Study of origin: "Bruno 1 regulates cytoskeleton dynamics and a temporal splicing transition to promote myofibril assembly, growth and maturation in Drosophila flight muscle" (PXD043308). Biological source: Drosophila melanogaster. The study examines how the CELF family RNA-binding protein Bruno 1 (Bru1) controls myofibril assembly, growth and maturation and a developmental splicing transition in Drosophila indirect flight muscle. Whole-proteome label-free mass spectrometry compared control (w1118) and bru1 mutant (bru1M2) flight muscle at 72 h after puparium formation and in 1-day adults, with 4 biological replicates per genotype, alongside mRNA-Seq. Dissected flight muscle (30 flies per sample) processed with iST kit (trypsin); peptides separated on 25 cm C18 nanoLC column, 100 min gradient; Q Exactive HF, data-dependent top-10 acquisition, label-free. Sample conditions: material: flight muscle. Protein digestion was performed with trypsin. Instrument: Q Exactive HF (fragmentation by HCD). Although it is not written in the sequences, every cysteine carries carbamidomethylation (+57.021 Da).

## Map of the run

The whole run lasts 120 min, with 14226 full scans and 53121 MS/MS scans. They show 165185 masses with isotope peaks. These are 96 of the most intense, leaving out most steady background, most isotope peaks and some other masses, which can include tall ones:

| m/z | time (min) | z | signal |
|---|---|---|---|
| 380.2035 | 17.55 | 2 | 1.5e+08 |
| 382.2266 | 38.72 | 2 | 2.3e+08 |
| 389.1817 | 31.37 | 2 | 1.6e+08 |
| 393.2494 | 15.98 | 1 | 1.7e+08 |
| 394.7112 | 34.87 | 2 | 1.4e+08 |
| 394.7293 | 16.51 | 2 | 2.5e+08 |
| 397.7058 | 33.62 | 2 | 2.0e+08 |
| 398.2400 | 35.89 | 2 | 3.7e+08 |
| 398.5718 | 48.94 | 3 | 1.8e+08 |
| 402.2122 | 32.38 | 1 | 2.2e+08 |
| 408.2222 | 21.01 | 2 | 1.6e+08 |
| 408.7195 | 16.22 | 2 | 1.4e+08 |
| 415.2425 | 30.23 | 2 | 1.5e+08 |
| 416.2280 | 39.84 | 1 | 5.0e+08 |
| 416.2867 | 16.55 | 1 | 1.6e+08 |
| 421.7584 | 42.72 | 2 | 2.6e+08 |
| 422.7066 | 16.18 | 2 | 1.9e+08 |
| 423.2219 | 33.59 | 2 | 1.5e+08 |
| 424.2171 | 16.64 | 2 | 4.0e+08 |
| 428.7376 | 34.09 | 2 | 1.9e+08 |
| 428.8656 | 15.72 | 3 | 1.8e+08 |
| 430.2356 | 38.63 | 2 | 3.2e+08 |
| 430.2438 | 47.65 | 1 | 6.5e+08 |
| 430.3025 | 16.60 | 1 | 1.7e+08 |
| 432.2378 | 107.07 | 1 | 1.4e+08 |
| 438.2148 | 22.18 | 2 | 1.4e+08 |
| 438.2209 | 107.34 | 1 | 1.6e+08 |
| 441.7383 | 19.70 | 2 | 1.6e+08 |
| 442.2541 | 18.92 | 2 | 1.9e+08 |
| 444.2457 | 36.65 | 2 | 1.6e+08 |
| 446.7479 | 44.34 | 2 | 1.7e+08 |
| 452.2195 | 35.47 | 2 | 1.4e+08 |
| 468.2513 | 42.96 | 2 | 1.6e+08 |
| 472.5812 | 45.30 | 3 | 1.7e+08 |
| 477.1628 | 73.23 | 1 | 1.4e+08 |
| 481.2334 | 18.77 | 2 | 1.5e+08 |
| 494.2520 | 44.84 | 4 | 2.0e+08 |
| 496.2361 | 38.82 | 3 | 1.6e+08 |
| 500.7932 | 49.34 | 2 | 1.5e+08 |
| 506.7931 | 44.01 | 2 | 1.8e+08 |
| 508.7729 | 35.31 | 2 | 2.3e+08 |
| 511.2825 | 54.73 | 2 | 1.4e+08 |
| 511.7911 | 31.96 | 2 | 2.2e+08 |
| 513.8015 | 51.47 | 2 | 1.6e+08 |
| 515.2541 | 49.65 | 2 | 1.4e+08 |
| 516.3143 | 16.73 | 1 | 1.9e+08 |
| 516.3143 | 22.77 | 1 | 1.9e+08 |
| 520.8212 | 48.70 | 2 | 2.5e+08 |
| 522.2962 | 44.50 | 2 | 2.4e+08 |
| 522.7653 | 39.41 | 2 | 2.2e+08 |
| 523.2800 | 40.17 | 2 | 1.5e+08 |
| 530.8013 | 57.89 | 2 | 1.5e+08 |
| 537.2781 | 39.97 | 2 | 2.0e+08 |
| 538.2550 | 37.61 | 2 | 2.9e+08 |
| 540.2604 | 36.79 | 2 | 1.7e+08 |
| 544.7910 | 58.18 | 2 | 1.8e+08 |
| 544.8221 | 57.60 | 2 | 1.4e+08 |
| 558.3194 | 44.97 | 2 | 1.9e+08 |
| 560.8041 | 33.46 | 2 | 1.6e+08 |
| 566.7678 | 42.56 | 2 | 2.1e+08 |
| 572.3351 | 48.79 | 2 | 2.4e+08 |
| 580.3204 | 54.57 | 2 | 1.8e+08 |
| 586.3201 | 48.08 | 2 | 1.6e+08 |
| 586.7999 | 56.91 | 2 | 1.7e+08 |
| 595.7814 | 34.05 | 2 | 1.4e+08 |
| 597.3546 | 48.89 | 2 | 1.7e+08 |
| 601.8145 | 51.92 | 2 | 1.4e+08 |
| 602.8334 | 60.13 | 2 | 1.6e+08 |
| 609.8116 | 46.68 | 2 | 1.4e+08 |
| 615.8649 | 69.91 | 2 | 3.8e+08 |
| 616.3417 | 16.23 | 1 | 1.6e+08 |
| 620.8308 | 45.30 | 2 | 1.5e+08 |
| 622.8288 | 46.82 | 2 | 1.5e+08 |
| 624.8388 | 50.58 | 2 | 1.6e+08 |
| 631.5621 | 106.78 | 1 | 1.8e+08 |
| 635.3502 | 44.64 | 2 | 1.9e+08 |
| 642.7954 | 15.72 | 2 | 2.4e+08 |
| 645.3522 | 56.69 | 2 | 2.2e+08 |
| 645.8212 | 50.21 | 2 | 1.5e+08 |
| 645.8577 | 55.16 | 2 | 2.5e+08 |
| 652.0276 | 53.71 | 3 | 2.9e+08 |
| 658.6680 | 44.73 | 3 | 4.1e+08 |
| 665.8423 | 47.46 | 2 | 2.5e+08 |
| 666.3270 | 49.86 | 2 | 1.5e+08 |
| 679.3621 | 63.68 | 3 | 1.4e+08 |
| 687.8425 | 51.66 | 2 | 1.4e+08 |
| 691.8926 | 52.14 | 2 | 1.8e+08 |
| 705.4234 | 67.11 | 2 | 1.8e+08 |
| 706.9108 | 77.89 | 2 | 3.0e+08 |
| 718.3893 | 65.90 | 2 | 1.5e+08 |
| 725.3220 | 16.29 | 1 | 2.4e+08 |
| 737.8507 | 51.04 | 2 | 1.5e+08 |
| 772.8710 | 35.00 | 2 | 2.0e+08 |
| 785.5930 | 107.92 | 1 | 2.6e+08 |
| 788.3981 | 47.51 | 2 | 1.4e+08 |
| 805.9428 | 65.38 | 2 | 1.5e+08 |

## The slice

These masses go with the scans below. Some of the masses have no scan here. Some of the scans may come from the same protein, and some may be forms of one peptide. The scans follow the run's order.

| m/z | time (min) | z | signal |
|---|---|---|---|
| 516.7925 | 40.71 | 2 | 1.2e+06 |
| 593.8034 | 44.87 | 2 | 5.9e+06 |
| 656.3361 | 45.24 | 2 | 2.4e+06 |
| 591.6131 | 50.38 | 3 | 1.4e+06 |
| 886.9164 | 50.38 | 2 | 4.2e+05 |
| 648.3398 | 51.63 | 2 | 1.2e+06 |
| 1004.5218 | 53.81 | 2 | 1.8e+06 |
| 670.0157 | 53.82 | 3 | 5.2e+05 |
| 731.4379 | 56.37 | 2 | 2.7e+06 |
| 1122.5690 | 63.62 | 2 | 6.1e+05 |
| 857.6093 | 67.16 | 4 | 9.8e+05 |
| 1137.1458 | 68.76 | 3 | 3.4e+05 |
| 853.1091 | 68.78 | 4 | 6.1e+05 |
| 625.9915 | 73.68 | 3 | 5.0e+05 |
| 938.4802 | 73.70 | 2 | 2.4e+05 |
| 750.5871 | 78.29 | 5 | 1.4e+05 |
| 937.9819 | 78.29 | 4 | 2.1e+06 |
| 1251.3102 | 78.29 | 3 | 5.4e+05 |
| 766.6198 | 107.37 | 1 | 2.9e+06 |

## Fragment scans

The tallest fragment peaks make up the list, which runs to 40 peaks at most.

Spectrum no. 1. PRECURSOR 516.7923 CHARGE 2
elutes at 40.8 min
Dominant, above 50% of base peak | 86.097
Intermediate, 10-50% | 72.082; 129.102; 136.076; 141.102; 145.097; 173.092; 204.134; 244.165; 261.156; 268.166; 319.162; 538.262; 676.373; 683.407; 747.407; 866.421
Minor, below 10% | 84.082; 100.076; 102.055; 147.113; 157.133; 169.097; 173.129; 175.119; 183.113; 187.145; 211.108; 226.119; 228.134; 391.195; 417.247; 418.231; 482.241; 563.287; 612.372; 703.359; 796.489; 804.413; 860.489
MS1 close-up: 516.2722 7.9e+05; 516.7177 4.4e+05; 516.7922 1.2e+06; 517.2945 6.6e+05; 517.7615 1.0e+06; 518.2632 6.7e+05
First choice: ATLAIM(ox)TAPK - 99%
What each peak is: y1 at 147.11, y2 at 244.17, y5 at 563.29, y6 at 676.37, y7 at 747.41, y8 at 860.49, b2 at 173.09, y1-18 at 129.10, y6-64 at 612.37, y7-64 at 683.41, y8-64 at 796.49, b3-18 at 268.17, a2 at 145.10, internal AP-28 at 141.10, internal AP at 169.10, imm(K-17) at 84.08, imm(L/I) at 86.10

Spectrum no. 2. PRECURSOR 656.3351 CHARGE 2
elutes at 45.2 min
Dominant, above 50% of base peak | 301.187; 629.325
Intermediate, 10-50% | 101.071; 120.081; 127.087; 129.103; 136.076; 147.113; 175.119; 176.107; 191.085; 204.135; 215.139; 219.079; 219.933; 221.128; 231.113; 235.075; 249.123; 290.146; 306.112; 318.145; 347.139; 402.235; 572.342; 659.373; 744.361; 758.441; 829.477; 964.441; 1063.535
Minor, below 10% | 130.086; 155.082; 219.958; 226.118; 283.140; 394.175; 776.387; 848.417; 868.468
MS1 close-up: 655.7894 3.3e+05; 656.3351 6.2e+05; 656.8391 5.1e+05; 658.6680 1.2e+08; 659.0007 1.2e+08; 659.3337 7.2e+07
First choice: FTSM(ox)AVSGLTPGK - 99%
What each peak is: y1 at 147.11, y2 at 204.14, y3 at 301.19, y4 at 402.24, y6 at 572.34, y7 at 659.37, y8 at 758.44, y9 at 829.48, y11 at 1063.54, b2 at 249.12, y1-18 at 129.10, y1-17 at 130.09, b2-18 at 231.11, b3-18 at 318.15, a2 at 221.13, internal PG-28 at 127.09, internal PG at 155.08, internal M(ox)A-28 at 191.09, internal LT at 215.14, internal M(ox)A at 219.08, internal SM(ox) at 235.08, internal SM(ox)A at 306.11, imm(F) at 120.08

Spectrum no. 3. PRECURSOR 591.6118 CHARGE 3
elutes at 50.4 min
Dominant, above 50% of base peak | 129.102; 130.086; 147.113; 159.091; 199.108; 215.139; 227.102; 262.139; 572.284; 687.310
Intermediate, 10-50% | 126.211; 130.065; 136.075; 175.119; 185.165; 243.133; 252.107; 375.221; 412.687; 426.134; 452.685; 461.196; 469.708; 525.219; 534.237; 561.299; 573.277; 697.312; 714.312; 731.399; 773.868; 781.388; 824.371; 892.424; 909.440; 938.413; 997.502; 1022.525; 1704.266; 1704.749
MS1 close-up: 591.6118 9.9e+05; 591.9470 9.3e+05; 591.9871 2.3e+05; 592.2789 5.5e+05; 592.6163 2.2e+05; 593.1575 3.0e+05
First choice: PESDGGAHIQGYWIDK - 99%
What each peak is: y1 at 147.11, y2 at 262.14, y3 at 375.22, y4 at 561.30, y6 at 781.39, y7 at 909.44, y8 at 1022.53, y14^2 at 773.87, b2 at 227.10, y1-18 at 129.10, y1-17 at 130.09, y7-17 at 892.42, a2 at 199.11, imm(Y) at 136.08, imm(W) at 159.09

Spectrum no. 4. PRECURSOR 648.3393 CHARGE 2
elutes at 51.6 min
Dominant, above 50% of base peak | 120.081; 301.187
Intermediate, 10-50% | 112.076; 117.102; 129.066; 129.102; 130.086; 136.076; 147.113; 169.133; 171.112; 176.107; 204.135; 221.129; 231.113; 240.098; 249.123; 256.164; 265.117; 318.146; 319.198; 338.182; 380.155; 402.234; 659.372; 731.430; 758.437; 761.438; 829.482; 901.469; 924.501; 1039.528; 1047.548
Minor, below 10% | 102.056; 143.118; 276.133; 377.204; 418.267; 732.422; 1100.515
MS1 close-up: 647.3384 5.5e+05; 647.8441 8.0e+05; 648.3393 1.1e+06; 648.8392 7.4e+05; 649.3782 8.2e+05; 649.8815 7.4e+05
Compared with scan 2, the neutral mass is about 15.99 Da lighter. Shared peaks include scan 2's b2, y1, y2, y3, y4, y7, y8 and y9. Shifted by that mass: scan 2's y11 to 1047.55.
First choice: FTSMAVSGLTPGK - 99%
What each peak is: y1 at 147.11, y2 at 204.14, y3 at 301.19, y4 at 402.23, y7 at 659.37, y8 at 758.44, y9 at 829.48, y11 at 1047.55, b2 at 249.12, y1-18 at 129.10, y1-17 at 130.09, b2-18 at 231.11, b3-18 at 318.15, a2 at 221.13, internal AV-28 at 143.12, internal AV at 171.11, imm(F) at 120.08

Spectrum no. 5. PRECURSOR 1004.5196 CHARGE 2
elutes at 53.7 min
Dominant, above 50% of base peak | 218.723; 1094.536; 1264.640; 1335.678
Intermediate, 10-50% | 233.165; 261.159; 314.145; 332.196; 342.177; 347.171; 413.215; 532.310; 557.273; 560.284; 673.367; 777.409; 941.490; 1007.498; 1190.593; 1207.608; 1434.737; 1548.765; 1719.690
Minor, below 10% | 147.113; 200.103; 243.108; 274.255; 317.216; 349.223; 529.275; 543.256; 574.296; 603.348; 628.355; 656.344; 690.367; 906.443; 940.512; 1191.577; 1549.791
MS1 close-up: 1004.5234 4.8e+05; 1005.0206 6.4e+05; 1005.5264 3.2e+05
First choice: IFAQNVAGLSTESSASQAVK - 99%
What each peak is: y1 at 147.11, y3 at 317.22, y5 at 532.31, y6 at 603.35, y7 at 690.37, y8 at 777.41, y9 at 906.44, y10 at 1007.50, y11 at 1094.54, y12 at 1207.61, y13 at 1264.64, y14 at 1335.68, y15 at 1434.74, y16 at 1548.77, b2 at 261.16, b3 at 332.20, b5 at 574.30, b6 at 673.37, y12-17 at 1190.59, b5-17 at 557.27, b6-17 at 656.34, a2 at 233.17, internal AQ at 200.10, internal QN at 243.11, internal AQN at 314.15, internal QNV at 342.18, internal FAQ at 347.17, internal AQNV at 413.22

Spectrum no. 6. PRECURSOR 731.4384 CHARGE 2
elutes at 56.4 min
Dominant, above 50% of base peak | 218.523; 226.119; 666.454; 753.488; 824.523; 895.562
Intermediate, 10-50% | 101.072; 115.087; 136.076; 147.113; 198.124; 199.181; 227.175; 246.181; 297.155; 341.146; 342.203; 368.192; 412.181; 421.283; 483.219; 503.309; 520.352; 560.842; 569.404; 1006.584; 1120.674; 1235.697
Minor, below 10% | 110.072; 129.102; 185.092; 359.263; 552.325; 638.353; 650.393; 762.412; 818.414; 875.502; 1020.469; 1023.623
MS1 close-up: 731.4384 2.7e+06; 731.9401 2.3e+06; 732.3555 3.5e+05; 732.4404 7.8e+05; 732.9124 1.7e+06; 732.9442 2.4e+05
First choice: IIDPQAASPPLIVK - 99%
What each peak is: y1 at 147.11, y2 at 246.18, y3 at 359.26, y5 at 569.40, y6 at 666.45, y7 at 753.49, y8 at 824.52, y9 at 895.56, y10 at 1023.62, y11 at 1120.67, y11^2 at 560.84, y12 at 1235.70, b2 at 227.18, b3 at 342.20, b6 at 638.35, y1-18 at 129.10, y10-17 at 1006.58, y10-18^2 at 503.31, y11-17^2 at 552.33, a2 at 199.18, internal SP at 185.09, internal PQ-28 at 198.12, internal PQ at 226.12, internal PQA at 297.16, internal DPQ at 341.15, internal PQAA at 368.19, internal DPQA at 412.18, internal PPLI at 421.28, internal PPLIV at 520.35, imm(Q) at 101.07

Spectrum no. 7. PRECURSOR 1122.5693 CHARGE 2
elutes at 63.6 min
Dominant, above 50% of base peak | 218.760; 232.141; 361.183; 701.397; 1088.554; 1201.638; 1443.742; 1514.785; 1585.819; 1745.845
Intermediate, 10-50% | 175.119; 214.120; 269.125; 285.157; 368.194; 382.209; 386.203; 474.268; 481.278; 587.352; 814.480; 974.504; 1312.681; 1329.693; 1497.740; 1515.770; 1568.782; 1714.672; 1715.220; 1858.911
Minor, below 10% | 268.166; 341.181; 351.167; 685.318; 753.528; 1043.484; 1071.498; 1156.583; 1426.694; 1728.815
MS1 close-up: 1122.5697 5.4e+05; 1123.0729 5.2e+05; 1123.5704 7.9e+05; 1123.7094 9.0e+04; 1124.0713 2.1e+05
First choice: VNATICAANQINCINLIEGR - 99%
What each peak is: y1 at 175.12, y2 at 232.14, y3 at 361.18, y4 at 474.27, y5 at 587.35, y6 at 701.40, y7 at 814.48, y8 at 974.50, y9 at 1088.55, y10 at 1201.64, y11 at 1329.69, y12 at 1443.74, y13 at 1514.79, y14 at 1585.82, y15 at 1745.85, y16 at 1858.91, b2 at 214.12, b3 at 285.16, b4 at 386.20, b10 at 1043.48, b11 at 1156.58, y11-17 at 1312.68, y13-17 at 1497.74, y14-17 at 1568.78, y15-17 at 1728.82, b4-18 at 368.19, b5-18 at 481.28

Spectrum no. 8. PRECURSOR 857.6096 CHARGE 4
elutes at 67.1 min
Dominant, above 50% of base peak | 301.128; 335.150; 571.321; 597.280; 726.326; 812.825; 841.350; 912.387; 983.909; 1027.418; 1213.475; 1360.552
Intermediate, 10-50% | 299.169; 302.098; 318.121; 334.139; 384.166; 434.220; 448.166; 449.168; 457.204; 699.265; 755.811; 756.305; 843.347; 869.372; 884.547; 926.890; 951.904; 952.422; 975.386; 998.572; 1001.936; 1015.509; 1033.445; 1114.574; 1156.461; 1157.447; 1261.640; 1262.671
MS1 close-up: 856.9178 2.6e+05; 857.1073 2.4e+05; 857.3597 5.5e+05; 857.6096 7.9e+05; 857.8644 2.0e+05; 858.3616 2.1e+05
First choice: YHM(ox)YSEGDNHFLNINDVFGEDADEYVCR at M+2 - 99%
What each peak is: y2 at 335.15, y3 at 434.22, y4 at 597.28, y5 at 726.33, y6 at 841.35, y7 at 912.39, y8 at 1027.42, y9 at 1156.46, y10 at 1213.48, y11 at 1360.55, b2 at 301.13, b3 at 448.17, b11^2 at 699.27, b12^2 at 755.81, b13^2 at 812.83, b14^2 at 869.37, b16^2 at 983.91, b17^2 at 1033.45, y2-17 at 318.12, b3-64 at 384.17, b16-17^2 at 975.39, internal EGD at 302.10, internal FGE at 334.14, internal FGED at 449.17, internal NIND at 457.20

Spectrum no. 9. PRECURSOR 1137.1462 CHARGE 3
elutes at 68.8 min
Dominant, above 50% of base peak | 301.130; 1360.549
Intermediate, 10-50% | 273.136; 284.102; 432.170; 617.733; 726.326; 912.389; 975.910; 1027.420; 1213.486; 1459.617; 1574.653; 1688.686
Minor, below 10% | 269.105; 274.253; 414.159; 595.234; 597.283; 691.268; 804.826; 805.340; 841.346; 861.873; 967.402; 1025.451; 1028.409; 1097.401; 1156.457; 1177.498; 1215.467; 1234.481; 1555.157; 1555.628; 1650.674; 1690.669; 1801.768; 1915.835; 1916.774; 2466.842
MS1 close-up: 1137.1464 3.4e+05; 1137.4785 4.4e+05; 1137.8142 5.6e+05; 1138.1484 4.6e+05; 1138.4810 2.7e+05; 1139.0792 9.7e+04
First choice: YHMYSEGDNHFLNINDVFGEDADEYVCR - 99%
What each peak is: y4 at 597.28, y5 at 726.33, y6 at 841.35, y7 at 912.39, y8 at 1027.42, y9 at 1156.46, y10 at 1213.49, y11 at 1360.55, y12 at 1459.62, y13 at 1574.65, y14 at 1688.69, y15 at 1801.77, y26^2 at 1555.16, b2 at 301.13, b3 at 432.17, b4 at 595.23, b9 at 1097.40, b10^2 at 617.73, b11^2 at 691.27, b13^2 at 804.83, b16^2 at 975.91, b17^2 at 1025.45, b3-18 at 414.16, b16-17^2 at 967.40, a2 at 273.14, internal HM at 269.11

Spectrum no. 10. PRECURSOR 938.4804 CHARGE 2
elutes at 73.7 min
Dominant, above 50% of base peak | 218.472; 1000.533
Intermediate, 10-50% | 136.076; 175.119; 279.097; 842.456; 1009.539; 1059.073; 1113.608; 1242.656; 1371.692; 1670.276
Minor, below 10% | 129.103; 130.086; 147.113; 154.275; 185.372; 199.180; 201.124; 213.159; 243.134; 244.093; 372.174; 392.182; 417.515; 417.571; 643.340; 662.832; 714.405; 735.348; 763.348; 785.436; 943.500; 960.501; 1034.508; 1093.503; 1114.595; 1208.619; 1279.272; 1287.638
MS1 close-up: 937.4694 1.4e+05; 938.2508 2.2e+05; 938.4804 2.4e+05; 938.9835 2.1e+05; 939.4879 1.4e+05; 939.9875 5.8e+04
First choice: YDILEEIGTGAFGVVHR - 99%
What each peak is: y1 at 175.12, y6 at 714.41, y7 at 785.44, y8 at 842.46, y9 at 943.50, y10 at 1000.53, y11 at 1113.61, y12 at 1242.66, y13 at 1371.69, b2 at 279.10, b3 at 392.18, b6 at 763.35, b9 at 1034.51, internal LE at 243.13, internal LEE at 372.17, imm(Y) at 136.08

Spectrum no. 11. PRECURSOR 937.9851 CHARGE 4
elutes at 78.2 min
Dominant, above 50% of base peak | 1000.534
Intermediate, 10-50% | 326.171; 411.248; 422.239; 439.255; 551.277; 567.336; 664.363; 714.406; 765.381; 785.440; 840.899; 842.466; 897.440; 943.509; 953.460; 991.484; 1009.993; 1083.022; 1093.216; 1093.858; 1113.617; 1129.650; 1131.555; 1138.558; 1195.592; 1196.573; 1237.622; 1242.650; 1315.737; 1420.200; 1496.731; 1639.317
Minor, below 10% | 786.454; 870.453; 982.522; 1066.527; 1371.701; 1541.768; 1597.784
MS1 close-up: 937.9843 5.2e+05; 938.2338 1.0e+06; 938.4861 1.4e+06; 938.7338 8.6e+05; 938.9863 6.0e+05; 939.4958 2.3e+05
Relative to scan 10, the neutral mass is about 1872.97 Da heavier. The peaks in common include that scan's y6, y7, y8, y9, y10, y11, y12 and y13.
First choice: FVPQPVEISQQSVYDRYDILEEIGTGAFGVVHR - 90%
What each peak is: y3 at 411.25, y5 at 567.34, y6 at 714.41, y7 at 785.44, y8 at 842.47, y9 at 943.51, y10 at 1000.53, y11 at 1113.62, y12 at 1242.65, y13 at 1371.70, y25^2 at 1420.20, y29^2 at 1639.32, y29^3 at 1093.22, y10-18 at 982.52, b17-18^2 at 1009.99, internal PVE at 326.17, internal VPQP at 422.24, internal PVEI at 439.26, internal PQPVEI at 664.36

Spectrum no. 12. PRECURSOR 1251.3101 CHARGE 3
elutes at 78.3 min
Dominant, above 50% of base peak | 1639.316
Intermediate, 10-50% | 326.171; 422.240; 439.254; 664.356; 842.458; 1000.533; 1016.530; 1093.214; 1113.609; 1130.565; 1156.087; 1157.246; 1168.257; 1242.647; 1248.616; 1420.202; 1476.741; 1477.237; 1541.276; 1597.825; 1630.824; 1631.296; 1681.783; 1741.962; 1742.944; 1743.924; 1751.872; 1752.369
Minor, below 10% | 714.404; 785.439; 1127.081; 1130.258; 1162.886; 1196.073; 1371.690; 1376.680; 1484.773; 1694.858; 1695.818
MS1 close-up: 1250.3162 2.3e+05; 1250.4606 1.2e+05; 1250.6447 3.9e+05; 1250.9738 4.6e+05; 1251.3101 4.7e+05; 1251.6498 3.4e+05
First choice: FVPQPVEISQQSVYDRYDILEEIGTGAFGVVHR at M+3 - 98%
What each peak is: y6 at 714.40, y7 at 785.44, y8 at 842.46, y10 at 1000.53, y11 at 1113.61, y12 at 1242.65, y13 at 1371.69, y14 at 1484.77, y18^2 at 1016.53, y22^2 at 1248.62, y24^2 at 1376.68, y25^2 at 1420.20, y26^2 at 1476.74, y27^2 at 1541.28, y29^2 at 1639.32, y31^2 at 1751.87, y31^3 at 1168.26, y16-18 at 1694.86, y29-17^2 at 1630.82, internal PVE at 326.17, internal VPQP at 422.24, internal PVEI at 439.25, y26^2 M+1 at 1477.24, y31^2 M+1 at 1752.37

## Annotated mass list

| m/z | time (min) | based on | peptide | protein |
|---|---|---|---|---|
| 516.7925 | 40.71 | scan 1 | ATLAIM(ox)TAPK | Bent, isoform I (L0MN91) |
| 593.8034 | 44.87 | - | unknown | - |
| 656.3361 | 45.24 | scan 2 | FTSM(ox)AVSGLTPGK | Bent, isoform I (L0MN91) |
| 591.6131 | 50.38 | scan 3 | PESDGGAHIQGYWIDK | Bent, isoform I (L0MN91) |
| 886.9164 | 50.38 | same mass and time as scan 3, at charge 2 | PESDGGAHIQGYWIDK | Bent, isoform I (L0MN91) |
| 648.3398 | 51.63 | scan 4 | FTSMAVSGLTPGK | Bent, isoform I (L0MN91) |
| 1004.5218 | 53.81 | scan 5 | IFAQNVAGLSTESSASQAVK | Bent, isoform I (L0MN91) |
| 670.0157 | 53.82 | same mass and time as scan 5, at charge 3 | IFAQNVAGLSTESSASQAVK | Bent, isoform I (L0MN91) |
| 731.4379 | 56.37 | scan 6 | IIDPQAASPPLIVK | Bent, isoform I (L0MN91) |
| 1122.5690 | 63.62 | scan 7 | VNATICAANQINCINLIEGR | Bent, isoform I (L0MN91) |
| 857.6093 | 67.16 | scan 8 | YHM(ox)YSEGDNHFLNINDVFGEDADEYVCR at M+2 | Bent, isoform I (L0MN91) |
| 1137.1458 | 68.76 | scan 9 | YHMYSEGDNHFLNINDVFGEDADEYVCR | Bent, isoform I (L0MN91) |
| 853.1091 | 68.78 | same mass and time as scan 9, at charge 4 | YHMYSEGDNHFLNINDVFGEDADEYVCR | Bent, isoform I (L0MN91) |
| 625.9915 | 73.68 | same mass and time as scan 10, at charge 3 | YDILEEIGTGAFGVVHR | Bent, isoform I (L0MN91) |
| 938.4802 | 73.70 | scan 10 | YDILEEIGTGAFGVVHR | Bent, isoform I (L0MN91) |
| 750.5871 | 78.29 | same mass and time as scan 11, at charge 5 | FVPQPVEISQQSVYDRYDILEEIGTGAFGVVHR | Bent, isoform I (L0MN91) |
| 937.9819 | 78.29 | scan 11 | FVPQPVEISQQSVYDRYDILEEIGTGAFGVVHR | Bent, isoform I (L0MN91) |
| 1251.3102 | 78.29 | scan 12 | FVPQPVEISQQSVYDRYDILEEIGTGAFGVVHR at M+3 | Bent, isoform I (L0MN91) |
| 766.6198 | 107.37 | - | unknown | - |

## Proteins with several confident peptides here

- Scans 1, 2, 3, 4, 5, 6, 7, 8, 9, 10, 11 and 12: 9 peptides of Bent, isoform I (bt, L0MN91). These scans cover residues 7501-7516, 7527-7546, 7552-7585, 7627-7654, 7666-7675, 7824-7836 and 7906-7938 of its 8866 residues.